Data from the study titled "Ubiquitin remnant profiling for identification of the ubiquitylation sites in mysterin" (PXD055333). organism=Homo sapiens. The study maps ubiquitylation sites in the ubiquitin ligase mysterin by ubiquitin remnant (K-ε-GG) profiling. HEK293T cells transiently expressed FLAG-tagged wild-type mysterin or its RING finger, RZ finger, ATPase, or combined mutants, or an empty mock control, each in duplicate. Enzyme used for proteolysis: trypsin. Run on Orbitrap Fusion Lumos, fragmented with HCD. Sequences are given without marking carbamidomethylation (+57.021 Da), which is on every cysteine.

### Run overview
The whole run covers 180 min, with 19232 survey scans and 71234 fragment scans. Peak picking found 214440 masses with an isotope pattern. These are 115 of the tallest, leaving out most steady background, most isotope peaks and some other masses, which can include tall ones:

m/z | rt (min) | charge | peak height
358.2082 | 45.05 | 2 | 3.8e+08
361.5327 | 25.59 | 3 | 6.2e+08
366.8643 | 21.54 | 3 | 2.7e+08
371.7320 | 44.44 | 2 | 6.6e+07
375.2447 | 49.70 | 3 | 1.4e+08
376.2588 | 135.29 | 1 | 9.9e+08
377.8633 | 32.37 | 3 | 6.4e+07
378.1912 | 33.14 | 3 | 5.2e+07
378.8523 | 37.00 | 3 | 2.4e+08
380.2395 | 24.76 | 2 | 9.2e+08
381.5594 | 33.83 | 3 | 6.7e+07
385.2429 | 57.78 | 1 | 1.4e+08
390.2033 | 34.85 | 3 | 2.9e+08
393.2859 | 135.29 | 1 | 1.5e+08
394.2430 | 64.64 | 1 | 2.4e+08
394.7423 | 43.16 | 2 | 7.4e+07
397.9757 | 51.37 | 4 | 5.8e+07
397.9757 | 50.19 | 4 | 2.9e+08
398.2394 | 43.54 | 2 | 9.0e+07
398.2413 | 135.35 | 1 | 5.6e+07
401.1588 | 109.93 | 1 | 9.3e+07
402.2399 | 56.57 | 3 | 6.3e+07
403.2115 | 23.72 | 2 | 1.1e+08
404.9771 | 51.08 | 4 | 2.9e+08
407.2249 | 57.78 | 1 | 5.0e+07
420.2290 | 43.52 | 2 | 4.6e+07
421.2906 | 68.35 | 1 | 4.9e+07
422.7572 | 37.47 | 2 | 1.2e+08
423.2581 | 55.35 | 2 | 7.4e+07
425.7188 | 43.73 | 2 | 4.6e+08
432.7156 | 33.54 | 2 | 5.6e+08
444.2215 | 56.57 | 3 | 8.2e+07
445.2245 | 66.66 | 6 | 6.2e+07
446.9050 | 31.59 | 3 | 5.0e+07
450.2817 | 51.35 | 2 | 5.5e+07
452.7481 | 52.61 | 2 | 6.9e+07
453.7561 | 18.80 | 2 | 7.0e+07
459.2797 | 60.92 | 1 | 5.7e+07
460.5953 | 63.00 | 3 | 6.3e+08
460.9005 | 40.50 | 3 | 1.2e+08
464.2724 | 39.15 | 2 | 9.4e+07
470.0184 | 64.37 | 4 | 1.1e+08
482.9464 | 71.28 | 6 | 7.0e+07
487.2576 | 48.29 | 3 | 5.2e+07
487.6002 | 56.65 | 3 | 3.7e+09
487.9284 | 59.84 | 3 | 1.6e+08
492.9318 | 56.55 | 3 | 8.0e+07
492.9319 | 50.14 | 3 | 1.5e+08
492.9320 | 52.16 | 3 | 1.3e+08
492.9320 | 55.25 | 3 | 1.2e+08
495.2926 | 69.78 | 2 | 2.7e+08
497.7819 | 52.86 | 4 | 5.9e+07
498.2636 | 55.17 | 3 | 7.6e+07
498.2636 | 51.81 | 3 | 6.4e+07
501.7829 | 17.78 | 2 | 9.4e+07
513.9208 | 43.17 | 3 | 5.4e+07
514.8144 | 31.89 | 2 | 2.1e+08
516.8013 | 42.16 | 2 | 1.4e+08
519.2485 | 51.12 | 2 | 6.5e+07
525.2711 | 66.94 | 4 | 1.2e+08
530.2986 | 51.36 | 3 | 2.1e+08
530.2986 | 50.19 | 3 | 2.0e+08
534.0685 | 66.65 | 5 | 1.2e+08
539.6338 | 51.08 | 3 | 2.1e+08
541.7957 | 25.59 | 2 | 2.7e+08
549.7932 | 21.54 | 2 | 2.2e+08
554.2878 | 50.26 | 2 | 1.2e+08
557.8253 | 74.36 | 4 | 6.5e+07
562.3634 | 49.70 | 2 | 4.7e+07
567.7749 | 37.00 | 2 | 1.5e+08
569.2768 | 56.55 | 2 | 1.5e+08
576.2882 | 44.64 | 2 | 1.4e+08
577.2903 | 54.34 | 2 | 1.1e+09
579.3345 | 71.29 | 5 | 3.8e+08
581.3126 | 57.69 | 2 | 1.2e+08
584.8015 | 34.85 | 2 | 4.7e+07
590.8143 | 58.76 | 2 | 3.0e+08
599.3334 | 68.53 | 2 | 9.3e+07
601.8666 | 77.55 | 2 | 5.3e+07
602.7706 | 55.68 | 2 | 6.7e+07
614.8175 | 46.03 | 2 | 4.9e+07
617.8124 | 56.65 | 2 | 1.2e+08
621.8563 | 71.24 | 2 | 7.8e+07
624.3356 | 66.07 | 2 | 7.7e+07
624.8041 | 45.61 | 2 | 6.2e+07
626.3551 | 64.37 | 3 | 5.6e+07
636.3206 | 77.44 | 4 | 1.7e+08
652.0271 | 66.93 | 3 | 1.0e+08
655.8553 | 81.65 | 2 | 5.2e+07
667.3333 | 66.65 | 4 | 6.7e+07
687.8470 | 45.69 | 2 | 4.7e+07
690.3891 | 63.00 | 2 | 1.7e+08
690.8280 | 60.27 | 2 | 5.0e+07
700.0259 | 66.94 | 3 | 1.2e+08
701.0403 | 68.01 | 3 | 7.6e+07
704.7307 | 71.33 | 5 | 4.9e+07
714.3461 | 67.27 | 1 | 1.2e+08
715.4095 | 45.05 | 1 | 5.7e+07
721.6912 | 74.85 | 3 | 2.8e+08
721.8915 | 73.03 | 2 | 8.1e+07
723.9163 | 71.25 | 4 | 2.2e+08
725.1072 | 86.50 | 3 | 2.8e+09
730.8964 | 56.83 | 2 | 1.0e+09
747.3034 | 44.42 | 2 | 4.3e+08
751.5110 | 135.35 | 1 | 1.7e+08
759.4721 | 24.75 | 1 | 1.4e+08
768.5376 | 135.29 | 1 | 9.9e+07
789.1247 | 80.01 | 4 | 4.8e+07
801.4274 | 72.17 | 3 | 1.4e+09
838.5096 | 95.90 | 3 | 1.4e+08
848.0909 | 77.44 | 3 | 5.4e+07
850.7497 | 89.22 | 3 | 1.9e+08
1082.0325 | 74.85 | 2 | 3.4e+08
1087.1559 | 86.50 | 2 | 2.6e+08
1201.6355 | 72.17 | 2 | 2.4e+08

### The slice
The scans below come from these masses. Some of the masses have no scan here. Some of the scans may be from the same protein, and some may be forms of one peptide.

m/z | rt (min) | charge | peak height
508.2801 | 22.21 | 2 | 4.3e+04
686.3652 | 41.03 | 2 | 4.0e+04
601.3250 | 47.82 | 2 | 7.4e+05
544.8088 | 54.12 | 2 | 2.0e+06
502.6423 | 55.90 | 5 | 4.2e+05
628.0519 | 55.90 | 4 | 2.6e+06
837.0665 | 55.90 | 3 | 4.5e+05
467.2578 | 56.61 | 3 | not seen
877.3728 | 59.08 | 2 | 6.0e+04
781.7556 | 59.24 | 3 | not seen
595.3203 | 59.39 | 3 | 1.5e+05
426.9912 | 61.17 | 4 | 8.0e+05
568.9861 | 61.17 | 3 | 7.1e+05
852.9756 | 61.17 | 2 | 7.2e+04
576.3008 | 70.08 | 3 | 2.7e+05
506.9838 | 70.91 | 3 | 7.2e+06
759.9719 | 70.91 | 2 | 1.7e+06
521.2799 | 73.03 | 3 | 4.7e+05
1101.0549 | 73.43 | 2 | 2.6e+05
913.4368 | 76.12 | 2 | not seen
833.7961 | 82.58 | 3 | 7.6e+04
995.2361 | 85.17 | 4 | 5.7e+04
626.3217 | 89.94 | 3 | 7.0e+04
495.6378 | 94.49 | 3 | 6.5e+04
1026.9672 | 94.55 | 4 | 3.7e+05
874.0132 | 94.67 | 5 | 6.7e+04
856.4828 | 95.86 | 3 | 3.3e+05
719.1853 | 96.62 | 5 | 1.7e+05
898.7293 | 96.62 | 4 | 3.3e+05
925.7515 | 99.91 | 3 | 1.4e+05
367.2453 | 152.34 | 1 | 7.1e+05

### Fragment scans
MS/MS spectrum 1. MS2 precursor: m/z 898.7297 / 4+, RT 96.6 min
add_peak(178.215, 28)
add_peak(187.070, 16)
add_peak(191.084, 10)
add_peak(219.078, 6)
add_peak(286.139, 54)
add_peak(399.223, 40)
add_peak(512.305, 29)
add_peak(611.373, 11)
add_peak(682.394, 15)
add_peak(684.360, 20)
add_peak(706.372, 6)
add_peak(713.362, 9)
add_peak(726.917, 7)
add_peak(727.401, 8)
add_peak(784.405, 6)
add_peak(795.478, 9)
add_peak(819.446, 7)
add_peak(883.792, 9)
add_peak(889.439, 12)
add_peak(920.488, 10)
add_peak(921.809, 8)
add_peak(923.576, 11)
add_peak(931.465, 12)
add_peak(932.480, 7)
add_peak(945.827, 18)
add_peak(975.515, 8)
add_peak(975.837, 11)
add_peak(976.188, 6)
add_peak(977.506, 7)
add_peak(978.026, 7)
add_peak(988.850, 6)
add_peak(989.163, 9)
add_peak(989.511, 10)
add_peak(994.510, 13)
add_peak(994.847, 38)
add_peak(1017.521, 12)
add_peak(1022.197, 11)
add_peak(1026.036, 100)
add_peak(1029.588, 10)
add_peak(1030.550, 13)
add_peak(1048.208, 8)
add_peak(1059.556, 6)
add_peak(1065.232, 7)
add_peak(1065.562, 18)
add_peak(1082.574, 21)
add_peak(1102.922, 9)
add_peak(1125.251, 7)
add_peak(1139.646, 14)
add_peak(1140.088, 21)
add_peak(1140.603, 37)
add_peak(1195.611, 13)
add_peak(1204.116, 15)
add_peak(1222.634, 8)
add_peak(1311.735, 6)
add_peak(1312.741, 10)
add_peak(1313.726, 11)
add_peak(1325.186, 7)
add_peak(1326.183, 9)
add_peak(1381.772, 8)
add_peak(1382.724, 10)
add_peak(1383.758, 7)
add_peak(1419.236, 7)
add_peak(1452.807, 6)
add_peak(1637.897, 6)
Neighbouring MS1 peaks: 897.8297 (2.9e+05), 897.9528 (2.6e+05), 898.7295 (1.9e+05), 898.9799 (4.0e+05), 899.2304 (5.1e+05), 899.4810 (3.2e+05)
First choice: DAVLLVFANK(gg)QDLPNAMNAAEITDKLGLHSLR
Estimated confidence: very high, 99%
From: ADP-ribosylation factor 1 (ARF1, P84077) (or a close relative)
Fragment assignments: 187.07: b2, 286.14: b3, 399.22: b4, 512.31: b5, 611.37: b6, 682.39: y6, 684.36: y19 3+, 726.92: y13 2+, 795.48: y7, 819.45: y15 2+, 883.79: y23 3+, 920.49: y17 2+, 921.81: y24 3+, 923.58: y8, 977.51: y18 2+, 994.51: y26 3+, 994.85: y26 3+ isotope, 1017.52: y19-NH3 2+, 1026.04: y19 2+, 1065.23: y28 3+, 1065.56: y28 3+ isotope, 1082.57: y20 2+, 1102.92: y29 3+, 1139.65: y10, 1140.09: y21 2+, 1195.61: y22-NH3 2+, 1204.12: y22 2+, 1313.73: b11, 1325.19: y23 2+, 1381.77: y12, 1452.81: y13, 1637.90: y15

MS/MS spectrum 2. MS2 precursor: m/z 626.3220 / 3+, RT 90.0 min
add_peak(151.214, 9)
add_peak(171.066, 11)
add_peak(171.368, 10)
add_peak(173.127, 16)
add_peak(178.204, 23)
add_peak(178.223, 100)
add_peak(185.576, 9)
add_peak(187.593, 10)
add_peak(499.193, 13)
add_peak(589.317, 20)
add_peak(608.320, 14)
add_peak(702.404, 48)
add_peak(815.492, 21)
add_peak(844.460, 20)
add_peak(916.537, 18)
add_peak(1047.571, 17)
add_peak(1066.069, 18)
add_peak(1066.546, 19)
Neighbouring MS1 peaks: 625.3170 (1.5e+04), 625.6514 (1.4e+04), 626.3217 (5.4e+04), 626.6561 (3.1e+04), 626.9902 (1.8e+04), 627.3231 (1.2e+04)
First choice: QDAAMK(gg)AMTILLEEAK
Estimated confidence: high, 90%
From: Double-stranded RNA-specific adenosine deaminase (ADAR, P55265)
Fragment assignments: 499.19: b5-H2O, 589.32: y5, 702.40: y6, 815.49: y7, 916.54: y8, 1047.57: y9

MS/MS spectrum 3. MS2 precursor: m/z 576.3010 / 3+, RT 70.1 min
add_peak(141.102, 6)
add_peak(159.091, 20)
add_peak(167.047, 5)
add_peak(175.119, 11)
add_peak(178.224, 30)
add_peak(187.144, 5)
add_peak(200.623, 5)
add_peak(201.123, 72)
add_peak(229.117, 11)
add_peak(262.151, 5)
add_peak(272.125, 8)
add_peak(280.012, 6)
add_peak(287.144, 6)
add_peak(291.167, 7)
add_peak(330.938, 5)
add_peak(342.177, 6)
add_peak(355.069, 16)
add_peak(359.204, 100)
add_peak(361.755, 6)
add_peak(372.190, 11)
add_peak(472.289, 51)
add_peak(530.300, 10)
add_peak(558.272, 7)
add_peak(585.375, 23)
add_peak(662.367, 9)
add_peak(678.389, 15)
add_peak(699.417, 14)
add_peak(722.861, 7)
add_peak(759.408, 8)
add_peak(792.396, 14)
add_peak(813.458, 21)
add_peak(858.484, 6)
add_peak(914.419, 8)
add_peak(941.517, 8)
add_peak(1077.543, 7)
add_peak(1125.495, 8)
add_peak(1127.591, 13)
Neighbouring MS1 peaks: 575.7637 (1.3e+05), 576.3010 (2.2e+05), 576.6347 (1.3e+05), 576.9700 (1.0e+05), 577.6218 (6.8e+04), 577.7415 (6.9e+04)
First choice: DLEK(gg)WQNNLLPSR
Estimated confidence: very high, 99%
From: Small ribosomal subunit protein uS8 (RPS15A, P62244)
Fragment assignments: 159.09: imm W, 175.12: y1, 201.12: a2, 229.12: b2, 262.15: y2, 342.18: y3-NH3, 359.20: y3, 372.19: internal-EK(gg), 472.29: y4, 585.38: y5, 699.42: y6, 813.46: y7, 941.52: y8, 1125.50: b8-NH3, 1127.59: y9

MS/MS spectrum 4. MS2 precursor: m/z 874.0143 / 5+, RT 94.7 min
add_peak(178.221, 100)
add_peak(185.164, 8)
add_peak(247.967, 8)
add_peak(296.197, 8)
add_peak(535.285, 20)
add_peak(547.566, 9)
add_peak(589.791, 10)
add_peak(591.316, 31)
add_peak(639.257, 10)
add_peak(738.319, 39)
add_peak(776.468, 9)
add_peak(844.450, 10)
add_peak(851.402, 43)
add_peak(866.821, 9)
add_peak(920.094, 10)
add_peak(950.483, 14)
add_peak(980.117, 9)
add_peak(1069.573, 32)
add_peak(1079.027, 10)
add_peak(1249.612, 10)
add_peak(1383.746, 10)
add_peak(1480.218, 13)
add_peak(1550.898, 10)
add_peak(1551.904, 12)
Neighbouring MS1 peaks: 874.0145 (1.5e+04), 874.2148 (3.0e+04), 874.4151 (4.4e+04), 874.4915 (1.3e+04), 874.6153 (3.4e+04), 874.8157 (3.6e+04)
First choice: NHSEGGGVIVNNTESILMSYDHVELTFNDM(ox)K(gg)NVPEAFK
Estimated confidence: very low, 30%
Alternatives: NHSEGGGVIVNNTESILM(ox)SYDHVELTFNDMK(gg)NVPEAFK (very low, 30%)
From: WW domain-binding protein 2 (WBP2, Q969T9), if the peptide is right
Fragment assignments for the first candidate: 589.79: b12 2+, 591.32: y5, 639.26: b7, 738.32: b8, 851.40: b9, 920.09: y22 3+, 950.48: b10

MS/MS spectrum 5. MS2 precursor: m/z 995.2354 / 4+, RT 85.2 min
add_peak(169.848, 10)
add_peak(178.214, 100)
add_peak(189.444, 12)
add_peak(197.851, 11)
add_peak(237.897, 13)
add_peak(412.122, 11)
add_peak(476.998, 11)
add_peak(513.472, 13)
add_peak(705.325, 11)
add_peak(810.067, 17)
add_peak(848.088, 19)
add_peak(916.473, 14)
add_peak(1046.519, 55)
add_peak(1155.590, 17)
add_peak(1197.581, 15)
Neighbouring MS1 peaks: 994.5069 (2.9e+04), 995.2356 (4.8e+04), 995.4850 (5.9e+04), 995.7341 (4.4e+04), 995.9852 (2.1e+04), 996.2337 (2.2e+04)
First choice: unidentified

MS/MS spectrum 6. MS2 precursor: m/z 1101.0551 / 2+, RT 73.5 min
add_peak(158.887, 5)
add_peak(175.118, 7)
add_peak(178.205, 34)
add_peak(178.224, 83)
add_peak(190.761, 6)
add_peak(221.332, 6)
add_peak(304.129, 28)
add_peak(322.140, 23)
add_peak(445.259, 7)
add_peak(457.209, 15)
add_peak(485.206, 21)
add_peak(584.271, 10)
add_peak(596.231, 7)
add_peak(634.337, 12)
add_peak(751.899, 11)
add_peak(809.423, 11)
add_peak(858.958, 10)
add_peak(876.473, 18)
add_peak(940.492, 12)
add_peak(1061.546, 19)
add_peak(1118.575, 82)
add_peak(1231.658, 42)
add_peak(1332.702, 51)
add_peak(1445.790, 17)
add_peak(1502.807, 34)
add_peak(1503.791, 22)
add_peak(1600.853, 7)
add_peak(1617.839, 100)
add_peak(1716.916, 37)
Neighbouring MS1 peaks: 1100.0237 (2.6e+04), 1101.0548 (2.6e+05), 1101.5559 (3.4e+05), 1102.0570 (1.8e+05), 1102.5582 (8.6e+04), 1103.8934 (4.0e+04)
First choice: SSFYVN(deam)GLTLGGQK(gg)CSVIR
Estimated confidence: high, 90%
From: Profilin-1 (PFN1, P07737)
Fragment assignments: 175.12: y1, 304.13: b3-H2O, 322.14: b3, 457.21: a4, 485.21: b4, 584.27: b5, 634.34: y5, 751.90: y13 2+, 809.42: y14 2+, 858.96: y15 2+, 876.47: y6, 940.49: y16 2+, 1061.55: y8, 1118.58: y9, 1231.66: y10, 1332.70: y11, 1445.79: y12, 1502.81: y13, 1617.84: y14, 1716.92: y15

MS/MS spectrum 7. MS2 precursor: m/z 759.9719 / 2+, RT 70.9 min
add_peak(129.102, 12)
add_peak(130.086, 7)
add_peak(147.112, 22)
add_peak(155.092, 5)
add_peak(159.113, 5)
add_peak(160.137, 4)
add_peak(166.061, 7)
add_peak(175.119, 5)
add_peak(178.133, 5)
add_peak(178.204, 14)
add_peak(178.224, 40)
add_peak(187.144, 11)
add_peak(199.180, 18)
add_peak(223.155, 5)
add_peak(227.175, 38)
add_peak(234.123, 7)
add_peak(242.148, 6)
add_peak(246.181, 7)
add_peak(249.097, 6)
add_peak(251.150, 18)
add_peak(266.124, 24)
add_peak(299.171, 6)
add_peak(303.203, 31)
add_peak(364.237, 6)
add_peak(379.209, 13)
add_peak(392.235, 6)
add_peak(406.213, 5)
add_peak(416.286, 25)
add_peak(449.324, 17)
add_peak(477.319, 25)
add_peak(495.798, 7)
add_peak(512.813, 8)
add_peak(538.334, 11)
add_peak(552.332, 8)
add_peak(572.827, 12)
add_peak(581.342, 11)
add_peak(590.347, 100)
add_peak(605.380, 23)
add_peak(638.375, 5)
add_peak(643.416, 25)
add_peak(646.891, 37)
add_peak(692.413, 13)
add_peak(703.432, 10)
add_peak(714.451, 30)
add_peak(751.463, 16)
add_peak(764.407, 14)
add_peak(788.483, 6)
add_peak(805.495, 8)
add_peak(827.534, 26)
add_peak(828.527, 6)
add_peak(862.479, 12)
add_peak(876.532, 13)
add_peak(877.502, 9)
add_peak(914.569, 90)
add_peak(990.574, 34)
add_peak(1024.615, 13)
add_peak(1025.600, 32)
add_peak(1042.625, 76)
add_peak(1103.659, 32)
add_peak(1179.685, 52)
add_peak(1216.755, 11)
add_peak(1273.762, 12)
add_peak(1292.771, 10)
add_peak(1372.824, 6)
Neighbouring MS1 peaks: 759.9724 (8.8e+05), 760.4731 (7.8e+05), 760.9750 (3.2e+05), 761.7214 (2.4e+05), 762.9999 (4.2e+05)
First choice: LLIHQSLAGGIIGVK
Estimated confidence: very high, 99%
From: Heterogeneous nuclear ribonucleoprotein K (HNRNPK, P61978)
Fragment assignments: 129.10: y1-H2O, 130.09: y1-NH3, 147.11: y1, 199.18: a2, 223.16: internal-IH-CO, 227.18: b2, 242.15: internal-LAG, 246.18: y2, 251.15: internal-IH, 266.12: internal-HQ, 299.17: internal-LAGG, 303.20: y3, 364.24: internal-LIH, 379.21: internal-IHQ, 416.29: y4, 449.32: a4, 477.32: b4, 495.80: b10 2+, 512.81: y11-H2O 2+, 552.33: b11 2+, 581.34: y12-H2O 2+, 590.35: y12 2+, 605.38: b5, 638.38: y13-NH3 2+, 643.42: y7, 646.89: y13 2+, 692.41: b6, 703.43: y14 2+, 714.45: y8, 751.46: prec-NH3 2+, 805.50: b7, 827.53: y9, 876.53: b8, 914.57: y10, 990.57: b10, 1024.62: y11-H2O, 1025.60: y11-NH3, 1042.63: y11, 1103.66: b11, 1179.69: y12, 1216.76: b12, 1273.76: b13, 1292.77: y13, 1372.82: b14

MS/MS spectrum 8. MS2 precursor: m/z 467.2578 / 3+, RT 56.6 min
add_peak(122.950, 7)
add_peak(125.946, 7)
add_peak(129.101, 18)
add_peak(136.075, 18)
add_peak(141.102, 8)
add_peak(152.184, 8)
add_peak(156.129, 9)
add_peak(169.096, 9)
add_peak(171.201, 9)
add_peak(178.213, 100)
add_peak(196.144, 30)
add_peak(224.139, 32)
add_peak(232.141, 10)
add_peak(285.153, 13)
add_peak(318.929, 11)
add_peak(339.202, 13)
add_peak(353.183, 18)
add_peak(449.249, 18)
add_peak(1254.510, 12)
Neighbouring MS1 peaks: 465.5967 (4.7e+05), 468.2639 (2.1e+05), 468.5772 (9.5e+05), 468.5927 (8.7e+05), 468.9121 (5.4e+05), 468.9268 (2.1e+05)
First choice: no confident match

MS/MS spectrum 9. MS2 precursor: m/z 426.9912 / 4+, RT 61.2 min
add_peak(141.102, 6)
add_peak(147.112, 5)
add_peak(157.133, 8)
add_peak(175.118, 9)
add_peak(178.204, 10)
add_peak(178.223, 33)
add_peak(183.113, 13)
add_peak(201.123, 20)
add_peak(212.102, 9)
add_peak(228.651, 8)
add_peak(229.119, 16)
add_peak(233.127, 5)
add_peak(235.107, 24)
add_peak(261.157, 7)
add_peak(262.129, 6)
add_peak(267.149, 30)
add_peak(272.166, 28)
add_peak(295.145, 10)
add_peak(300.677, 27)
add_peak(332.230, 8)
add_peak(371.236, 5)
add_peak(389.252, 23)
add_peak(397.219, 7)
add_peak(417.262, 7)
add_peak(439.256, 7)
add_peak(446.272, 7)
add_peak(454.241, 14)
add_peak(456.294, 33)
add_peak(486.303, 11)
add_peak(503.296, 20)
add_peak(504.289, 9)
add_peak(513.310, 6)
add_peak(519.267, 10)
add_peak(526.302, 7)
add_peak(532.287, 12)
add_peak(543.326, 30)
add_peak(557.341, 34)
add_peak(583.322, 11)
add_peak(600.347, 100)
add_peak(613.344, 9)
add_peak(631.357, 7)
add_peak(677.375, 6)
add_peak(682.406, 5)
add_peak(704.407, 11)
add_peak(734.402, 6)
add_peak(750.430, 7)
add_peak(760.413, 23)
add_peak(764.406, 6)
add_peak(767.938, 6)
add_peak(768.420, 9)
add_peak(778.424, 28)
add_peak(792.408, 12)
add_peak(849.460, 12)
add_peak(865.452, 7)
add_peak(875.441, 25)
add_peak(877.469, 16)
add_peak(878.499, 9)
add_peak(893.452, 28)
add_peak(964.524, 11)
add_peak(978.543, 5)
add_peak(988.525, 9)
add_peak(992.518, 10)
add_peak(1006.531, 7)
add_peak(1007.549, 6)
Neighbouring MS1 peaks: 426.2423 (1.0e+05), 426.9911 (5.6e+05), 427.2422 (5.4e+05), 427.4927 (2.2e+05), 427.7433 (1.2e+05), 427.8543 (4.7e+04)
First choice: LDFLRPYTVPNK(gg)K
Estimated confidence: high, 95%
Alternatives: LDFLRPYTVPNKK(gg) (very low, 5%)
From: Proteasome subunit beta type-7 (PSMB7, Q99436)
Fragment assignments for the first candidate: 147.11: y1, 201.12: a2, 229.12: b2, 300.68: y4 2+, 389.25: y2, 417.26: internal-FLR, 454.24: internal-PNK(gg), 503.30: y3, 532.29: internal-DFLR, 583.32: y4-NH3, 600.35: y4, 978.54: a8, 988.53: b8-H2O, 1006.53: b8

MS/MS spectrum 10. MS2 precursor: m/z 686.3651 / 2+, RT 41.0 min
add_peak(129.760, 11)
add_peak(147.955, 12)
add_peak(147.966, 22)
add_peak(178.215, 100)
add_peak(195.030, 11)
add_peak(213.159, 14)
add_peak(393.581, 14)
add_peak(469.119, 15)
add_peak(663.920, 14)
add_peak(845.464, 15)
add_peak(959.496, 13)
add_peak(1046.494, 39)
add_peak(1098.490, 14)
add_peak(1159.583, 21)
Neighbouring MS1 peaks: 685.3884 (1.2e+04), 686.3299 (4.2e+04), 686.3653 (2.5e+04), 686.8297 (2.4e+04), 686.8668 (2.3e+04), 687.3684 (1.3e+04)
First choice: VLIGENEK(gg)AER
Estimated confidence: low, 60%
From: Double-stranded RNA-specific adenosine deaminase (ADAR, P55265), if the peptide is right
Fragment assignments: 213.16: b2, 1046.49: y8, 1159.58: y9

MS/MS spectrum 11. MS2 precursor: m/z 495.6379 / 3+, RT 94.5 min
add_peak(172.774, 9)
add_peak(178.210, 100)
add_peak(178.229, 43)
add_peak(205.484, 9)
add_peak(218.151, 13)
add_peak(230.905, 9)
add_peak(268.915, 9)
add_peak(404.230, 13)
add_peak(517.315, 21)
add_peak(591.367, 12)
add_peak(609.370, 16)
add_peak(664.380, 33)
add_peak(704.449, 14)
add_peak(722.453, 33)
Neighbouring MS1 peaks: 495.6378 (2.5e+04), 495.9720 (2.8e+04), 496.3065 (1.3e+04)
First choice: ELRPLLVFIWAK
Estimated confidence: very high, 99%
From: Regulatory-associated protein of mTOR (RPTOR, Q8N122)
Fragment assignments: 218.15: y2, 404.23: y3, 517.32: y4, 591.37: b5-H2O, 609.37: b5, 664.38: y5, 704.45: b6-H2O, 722.45: b6

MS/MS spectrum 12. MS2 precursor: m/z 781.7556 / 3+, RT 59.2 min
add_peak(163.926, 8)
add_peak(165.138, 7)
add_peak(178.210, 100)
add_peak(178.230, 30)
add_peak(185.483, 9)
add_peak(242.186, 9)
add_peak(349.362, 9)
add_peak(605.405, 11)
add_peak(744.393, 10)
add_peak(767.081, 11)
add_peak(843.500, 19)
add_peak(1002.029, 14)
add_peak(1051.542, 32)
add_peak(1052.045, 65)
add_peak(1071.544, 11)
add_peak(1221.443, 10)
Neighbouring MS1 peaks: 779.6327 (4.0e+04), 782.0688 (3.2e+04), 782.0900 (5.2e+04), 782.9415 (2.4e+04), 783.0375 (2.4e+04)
First choice: unidentified

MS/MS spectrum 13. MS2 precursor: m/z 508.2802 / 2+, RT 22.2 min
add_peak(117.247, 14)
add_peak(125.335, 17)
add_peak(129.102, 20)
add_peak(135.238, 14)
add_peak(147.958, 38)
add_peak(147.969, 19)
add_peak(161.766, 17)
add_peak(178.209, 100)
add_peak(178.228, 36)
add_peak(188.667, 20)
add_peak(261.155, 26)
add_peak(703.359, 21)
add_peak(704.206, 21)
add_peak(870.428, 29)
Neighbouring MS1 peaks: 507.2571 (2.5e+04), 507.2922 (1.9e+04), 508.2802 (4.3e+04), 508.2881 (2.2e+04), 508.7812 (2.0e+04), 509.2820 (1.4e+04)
First choice: KQALDQANK
Estimated confidence: low, 60%
From: Janus kinase and microtubule-interacting protein 3 (JAKMIP3, Q5VZ66), if the peptide is right
Fragment assignments: 129.10: y1-H2O, 261.16: y2, 870.43: y8-NH3

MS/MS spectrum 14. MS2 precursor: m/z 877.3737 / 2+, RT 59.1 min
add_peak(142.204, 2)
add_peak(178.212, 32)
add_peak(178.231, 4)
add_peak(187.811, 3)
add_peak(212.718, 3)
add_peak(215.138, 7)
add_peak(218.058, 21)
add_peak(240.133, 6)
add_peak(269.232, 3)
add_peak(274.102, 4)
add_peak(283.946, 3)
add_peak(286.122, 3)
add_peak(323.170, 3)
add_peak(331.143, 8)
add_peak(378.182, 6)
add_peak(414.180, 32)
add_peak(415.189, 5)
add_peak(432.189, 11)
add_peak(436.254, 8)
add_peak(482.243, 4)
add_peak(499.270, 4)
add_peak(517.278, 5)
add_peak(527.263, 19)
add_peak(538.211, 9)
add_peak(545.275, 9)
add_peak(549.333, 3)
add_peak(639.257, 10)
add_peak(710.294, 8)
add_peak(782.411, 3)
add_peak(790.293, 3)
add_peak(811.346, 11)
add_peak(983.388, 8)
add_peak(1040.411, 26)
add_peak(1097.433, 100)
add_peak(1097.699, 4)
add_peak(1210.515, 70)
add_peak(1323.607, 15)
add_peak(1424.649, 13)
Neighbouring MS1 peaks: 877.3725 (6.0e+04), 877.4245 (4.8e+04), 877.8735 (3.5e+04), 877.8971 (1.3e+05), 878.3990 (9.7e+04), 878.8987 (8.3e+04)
First choice: unassigned
Some peaks fit a peptide that may have been co-isolated: GCITIIGGGDTATCCAK (2+), giving 218.06: b2, 331.14: b3, 378.18: y3, 432.19: b4, 538.21: y4, 545.28: b5, 639.26: y5, 710.29: y6, 811.35: y7, 983.39: y9, 1040.41: y10, 1097.43: y11, 1210.52: y12, 1323.61: y13, 1424.65: y14

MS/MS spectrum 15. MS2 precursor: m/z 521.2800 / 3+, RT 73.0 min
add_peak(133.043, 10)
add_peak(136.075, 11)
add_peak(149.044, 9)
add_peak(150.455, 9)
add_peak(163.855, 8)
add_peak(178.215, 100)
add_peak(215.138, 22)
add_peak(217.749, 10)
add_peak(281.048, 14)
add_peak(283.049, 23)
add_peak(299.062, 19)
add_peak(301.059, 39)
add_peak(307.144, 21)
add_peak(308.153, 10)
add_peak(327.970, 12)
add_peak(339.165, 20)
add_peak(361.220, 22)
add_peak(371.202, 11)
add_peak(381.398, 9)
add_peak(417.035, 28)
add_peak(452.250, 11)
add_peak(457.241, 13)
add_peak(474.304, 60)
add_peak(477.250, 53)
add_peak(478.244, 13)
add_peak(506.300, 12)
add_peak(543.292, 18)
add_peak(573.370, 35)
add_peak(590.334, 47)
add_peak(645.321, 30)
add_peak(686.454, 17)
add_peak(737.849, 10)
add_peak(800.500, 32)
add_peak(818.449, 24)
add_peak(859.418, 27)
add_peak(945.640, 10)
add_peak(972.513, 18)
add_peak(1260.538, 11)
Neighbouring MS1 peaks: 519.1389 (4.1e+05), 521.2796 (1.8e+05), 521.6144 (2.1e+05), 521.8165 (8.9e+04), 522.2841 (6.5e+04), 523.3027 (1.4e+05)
First choice: SK(gg)DSLVDIIGICK
Estimated confidence: very high, 99%
From: Replication protein A 70 kDa DNA-binding subunit (RPA1, P27694)
Fragment assignments: 133.04: imm C(cam), 307.14: y2, 477.25: y4, 478.24: b8-NH3 2+, 543.29: b9 2+, 590.33: y5, 645.32: b5, 818.45: y7, 859.42: b7

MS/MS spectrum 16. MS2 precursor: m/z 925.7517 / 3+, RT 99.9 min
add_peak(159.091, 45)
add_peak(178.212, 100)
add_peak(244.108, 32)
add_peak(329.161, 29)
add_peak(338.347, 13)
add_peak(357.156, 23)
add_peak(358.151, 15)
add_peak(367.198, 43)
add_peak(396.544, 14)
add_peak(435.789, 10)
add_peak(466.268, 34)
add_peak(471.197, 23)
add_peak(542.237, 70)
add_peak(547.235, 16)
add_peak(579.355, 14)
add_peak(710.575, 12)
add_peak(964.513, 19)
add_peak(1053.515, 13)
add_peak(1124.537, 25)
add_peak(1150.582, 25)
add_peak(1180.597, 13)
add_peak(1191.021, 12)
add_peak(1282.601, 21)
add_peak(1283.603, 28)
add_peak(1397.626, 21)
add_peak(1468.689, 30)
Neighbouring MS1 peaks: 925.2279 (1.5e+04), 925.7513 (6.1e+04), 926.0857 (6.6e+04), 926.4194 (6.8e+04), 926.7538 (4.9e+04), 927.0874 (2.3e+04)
First choice: (ac)-AGWNAYIDNLM(ox)ADGTCQDAAIVGYK
Estimated confidence: high, 90%
From: Profilin-1 (PFN1, P07737)
Fragment assignments: 159.09: imm W, 244.11: internal-GW, 329.16: a3, 357.16: b3, 358.15: internal-GWN, 367.20: y3, 466.27: y4, 471.20: b4, 542.24: b5, 579.36: y5, 964.51: y9, 1124.54: y10, 1282.60: y12, 1283.60: y12 isotope, 1397.63: y13, 1468.69: y14

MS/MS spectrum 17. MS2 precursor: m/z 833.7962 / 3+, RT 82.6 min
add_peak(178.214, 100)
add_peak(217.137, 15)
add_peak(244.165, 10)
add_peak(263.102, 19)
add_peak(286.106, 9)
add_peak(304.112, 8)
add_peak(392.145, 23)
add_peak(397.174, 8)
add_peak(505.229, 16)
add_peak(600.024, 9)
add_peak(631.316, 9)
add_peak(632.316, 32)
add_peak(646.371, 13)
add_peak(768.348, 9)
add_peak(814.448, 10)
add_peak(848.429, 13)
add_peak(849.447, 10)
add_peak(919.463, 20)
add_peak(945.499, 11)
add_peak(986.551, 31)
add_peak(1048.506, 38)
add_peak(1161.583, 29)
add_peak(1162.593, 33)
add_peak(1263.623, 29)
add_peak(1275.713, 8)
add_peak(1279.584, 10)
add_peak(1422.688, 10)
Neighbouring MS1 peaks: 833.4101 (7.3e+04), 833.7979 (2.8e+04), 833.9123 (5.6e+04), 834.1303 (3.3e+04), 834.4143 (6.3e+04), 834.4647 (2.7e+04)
First choice: not identified
Some peaks fit a peptide that may have been co-isolated: FDEILEASDGIMVAR (2+), giving 263.10: b2, 392.15: b3, 505.23: b4, 646.37: y6, 848.43: y8, 919.46: y9, 1048.51: y10

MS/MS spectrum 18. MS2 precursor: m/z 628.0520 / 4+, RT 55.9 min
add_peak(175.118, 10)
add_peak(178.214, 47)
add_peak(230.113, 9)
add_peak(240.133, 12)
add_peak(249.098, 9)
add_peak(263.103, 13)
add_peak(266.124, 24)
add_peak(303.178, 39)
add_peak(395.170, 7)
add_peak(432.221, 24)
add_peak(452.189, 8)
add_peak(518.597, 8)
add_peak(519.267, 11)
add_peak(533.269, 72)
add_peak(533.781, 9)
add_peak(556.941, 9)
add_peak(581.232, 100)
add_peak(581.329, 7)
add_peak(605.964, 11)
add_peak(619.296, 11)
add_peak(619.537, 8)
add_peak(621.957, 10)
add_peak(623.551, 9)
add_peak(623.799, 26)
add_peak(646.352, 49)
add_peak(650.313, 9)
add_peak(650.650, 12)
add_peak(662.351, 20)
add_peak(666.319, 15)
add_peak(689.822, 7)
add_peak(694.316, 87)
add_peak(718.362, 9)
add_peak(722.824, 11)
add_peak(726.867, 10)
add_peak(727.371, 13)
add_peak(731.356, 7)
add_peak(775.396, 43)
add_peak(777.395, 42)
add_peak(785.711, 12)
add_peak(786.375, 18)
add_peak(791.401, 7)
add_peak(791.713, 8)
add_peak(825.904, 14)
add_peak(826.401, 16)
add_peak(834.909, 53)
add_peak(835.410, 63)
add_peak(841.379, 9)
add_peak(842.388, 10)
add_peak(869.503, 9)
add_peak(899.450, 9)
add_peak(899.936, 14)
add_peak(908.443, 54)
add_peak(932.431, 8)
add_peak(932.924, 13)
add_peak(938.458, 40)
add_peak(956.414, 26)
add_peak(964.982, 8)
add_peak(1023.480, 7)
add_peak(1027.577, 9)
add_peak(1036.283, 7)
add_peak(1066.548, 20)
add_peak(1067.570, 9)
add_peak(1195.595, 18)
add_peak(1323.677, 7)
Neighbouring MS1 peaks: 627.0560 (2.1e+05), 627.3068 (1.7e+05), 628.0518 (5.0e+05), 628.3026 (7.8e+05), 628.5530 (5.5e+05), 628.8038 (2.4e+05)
First choice: HQEGEIFDTEKEKYEITEQR
Estimated confidence: very high, 99%
From: Large ribosomal subunit protein eL6 (RPL6, Q02878)
Fragment assignments: 175.12: y1, 249.10: b2-NH3, 263.10: internal-FD, 266.12: b2, 303.18: y2, 395.17: b3, 432.22: y3, 452.19: b4, 518.60: y12 3+, 533.27: y4, 533.78: y8 2+, 556.94: y13 3+, 581.23: b5, 605.96: y14 3+, 621.96: b15 3+, 623.55: prec-H2O 4+, 623.80: prec-NH3 4+, 646.35: y5, 662.35: y10 2+, 666.32: a6, 694.32: b6, 718.36: y11-NH3 2+, 726.87: y11 2+, 727.37: y11 2+ isotope, 775.40: y6, 777.40: y12 2+, 786.38: b13 2+, 825.90: y13-H2O 2+, 826.40: y13-NH3 2+, 834.91: y13 2+, 835.41: y13 2+ isotope, 841.38: b7, 899.94: y14-NH3 2+, 908.44: y14 2+, 932.43: b15 2+, 932.92: b15 2+ isotope, 938.46: y7, 956.41: b8, 964.98: y15 2+, 1066.55: y8, 1195.60: y9, 1323.68: y10

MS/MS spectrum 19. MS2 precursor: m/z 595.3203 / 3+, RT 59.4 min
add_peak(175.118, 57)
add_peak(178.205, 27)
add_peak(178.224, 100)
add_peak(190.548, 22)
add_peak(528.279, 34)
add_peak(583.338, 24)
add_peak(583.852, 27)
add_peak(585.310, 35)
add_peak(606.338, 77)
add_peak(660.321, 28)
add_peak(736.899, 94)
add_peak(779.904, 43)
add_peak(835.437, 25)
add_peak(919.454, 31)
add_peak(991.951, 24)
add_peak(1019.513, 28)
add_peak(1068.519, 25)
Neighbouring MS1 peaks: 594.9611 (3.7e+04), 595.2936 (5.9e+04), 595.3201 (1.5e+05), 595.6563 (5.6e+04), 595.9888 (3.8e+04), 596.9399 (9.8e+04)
First choice: no confident match

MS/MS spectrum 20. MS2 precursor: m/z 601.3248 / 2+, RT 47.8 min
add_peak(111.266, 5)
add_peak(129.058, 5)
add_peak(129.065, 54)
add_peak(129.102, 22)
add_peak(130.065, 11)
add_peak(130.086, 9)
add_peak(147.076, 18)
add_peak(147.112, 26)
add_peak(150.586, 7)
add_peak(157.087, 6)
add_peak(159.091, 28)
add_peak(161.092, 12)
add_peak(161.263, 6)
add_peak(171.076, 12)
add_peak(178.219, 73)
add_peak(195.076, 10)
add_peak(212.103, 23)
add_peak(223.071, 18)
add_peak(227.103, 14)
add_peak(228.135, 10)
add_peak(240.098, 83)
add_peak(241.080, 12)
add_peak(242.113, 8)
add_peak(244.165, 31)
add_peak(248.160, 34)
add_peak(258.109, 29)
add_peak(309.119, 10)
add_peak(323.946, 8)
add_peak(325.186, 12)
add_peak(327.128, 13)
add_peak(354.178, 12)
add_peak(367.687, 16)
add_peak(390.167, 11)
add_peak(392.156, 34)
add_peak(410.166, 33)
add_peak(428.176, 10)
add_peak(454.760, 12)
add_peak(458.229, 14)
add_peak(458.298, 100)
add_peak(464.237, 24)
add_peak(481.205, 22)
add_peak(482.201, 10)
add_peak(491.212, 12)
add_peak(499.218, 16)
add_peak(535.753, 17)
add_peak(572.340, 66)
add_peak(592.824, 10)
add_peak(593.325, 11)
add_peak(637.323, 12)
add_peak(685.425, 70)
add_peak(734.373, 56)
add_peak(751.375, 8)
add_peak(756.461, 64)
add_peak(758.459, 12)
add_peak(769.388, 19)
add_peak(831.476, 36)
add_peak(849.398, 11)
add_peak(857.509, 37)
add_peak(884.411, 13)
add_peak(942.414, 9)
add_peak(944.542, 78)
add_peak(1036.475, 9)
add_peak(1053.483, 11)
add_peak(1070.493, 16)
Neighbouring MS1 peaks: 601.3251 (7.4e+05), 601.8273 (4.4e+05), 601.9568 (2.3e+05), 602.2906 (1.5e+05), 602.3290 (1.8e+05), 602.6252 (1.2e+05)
First choice: no peptide assigned

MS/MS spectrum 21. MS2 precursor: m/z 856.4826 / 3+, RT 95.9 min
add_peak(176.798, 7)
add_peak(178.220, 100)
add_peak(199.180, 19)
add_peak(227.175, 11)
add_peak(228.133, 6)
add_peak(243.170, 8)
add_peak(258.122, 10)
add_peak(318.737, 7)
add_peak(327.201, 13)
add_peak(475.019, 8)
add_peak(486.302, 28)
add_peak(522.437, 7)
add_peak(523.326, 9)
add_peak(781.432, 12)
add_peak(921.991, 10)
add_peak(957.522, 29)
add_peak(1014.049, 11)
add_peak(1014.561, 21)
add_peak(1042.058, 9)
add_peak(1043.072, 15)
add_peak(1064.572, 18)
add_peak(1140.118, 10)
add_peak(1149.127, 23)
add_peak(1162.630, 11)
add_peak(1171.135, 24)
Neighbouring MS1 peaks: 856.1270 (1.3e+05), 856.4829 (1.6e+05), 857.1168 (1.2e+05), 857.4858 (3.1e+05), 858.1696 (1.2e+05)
First choice: unknown

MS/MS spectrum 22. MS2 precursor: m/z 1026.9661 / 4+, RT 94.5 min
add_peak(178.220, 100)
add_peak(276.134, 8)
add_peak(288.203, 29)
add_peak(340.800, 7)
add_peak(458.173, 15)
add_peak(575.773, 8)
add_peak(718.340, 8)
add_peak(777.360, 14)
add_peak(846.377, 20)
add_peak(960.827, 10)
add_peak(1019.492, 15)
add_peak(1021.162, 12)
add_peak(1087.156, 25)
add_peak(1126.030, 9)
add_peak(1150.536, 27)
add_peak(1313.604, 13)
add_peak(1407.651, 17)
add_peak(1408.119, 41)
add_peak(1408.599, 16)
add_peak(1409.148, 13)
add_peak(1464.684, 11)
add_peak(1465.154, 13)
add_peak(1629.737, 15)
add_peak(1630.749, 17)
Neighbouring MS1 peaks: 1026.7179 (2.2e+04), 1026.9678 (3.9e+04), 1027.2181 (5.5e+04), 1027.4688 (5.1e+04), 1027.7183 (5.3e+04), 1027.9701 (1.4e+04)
First choice: no peptide assigned

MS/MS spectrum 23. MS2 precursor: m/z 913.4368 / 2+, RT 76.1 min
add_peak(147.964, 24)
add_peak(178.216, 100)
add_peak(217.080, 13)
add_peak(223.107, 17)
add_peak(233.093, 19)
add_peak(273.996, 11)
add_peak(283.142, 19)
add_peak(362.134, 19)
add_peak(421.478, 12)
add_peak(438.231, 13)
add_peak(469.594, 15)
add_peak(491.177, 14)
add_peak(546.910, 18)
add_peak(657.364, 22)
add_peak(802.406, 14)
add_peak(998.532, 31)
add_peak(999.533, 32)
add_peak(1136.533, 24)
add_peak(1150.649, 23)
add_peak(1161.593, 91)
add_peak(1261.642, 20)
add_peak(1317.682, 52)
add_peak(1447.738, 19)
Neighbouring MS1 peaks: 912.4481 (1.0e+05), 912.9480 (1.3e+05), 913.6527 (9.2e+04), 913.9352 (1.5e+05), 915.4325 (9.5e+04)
First choice: YSEEGVYNVQYSFIK
Estimated confidence: high, 90%
From: Palmitoyl-protein thioesterase ABHD10, mitochondrial (ABHD10, Q9NUJ1)
Fragment assignments: 217.08: internal-SE, 223.11: a2, 233.09: b2-H2O, 362.13: b3-H2O, 491.18: b4-H2O, 657.36: y5, 998.53: y8, 999.53: y8 isotope, 1161.59: y9, 1317.68: y11

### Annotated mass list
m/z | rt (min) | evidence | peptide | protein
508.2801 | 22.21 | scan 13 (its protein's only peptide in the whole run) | KQALDQANK (uncertain) | JAKMIP3, if the peptide is right (rests on one peptide)
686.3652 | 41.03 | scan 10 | VLIGENEK(gg)AER (uncertain) | ADAR, if the peptide is right
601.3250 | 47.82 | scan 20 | unassigned | -
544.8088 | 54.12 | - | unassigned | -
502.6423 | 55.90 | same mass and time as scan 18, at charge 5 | HQEGEIFDTEKEKYEITEQR | RPL6
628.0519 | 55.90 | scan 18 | HQEGEIFDTEKEKYEITEQR | RPL6
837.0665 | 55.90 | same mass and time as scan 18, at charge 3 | HQEGEIFDTEKEKYEITEQR | RPL6
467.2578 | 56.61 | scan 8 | unassigned | -
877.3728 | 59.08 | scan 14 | unassigned | -
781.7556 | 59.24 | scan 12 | unassigned | -
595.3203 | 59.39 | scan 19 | unassigned | -
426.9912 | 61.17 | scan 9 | LDFLRPYTVPNK(gg)K (site uncertain) | PSMB7
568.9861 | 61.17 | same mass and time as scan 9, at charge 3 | LDFLRPYTVPNK(gg)K (site uncertain) | PSMB7
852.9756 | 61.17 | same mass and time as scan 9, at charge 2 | LDFLRPYTVPNK(gg)K (site uncertain) | PSMB7
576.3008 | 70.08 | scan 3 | DLEK(gg)WQNNLLPSR | RPS15A
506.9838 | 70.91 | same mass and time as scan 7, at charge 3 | LLIHQSLAGGIIGVK | HNRNPK
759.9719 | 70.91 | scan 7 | LLIHQSLAGGIIGVK | HNRNPK
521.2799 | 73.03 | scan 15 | SK(gg)DSLVDIIGICK | RPA1
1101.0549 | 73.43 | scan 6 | SSFYVN(deam)GLTLGGQK(gg)CSVIR | PFN1
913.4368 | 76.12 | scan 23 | YSEEGVYNVQYSFIK | ABHD10
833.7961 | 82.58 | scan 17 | unassigned | -
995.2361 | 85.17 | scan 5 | unassigned | -
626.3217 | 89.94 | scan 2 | QDAAMK(gg)AMTILLEEAK | ADAR
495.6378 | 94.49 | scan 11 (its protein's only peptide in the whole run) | ELRPLLVFIWAK | RPTOR (rests on one peptide)
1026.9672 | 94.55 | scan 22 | unassigned | -
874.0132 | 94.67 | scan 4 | NHSEGGGVIVNNTESILMSYDHVELTFNDM(ox)K(gg)NVPEAFK (only a guess) | WBP2, if the peptide is right
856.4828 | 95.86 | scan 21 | unassigned | -
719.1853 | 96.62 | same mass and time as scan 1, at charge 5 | DAVLLVFANK(gg)QDLPNAMNAAEITDKLGLHSLR | ARF1 (or a close relative)
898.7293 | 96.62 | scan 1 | DAVLLVFANK(gg)QDLPNAMNAAEITDKLGLHSLR | ARF1 (or a close relative)
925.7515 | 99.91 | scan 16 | (ac)-AGWNAYIDNLM(ox)ADGTCQDAAIVGYK | PFN1
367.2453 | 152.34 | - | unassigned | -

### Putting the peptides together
- Scans 6 and 16: 2 peptides of Profilin-1 (PFN1, P07737). These scans cover residues 2-26 and 57-75 of its 140 residues.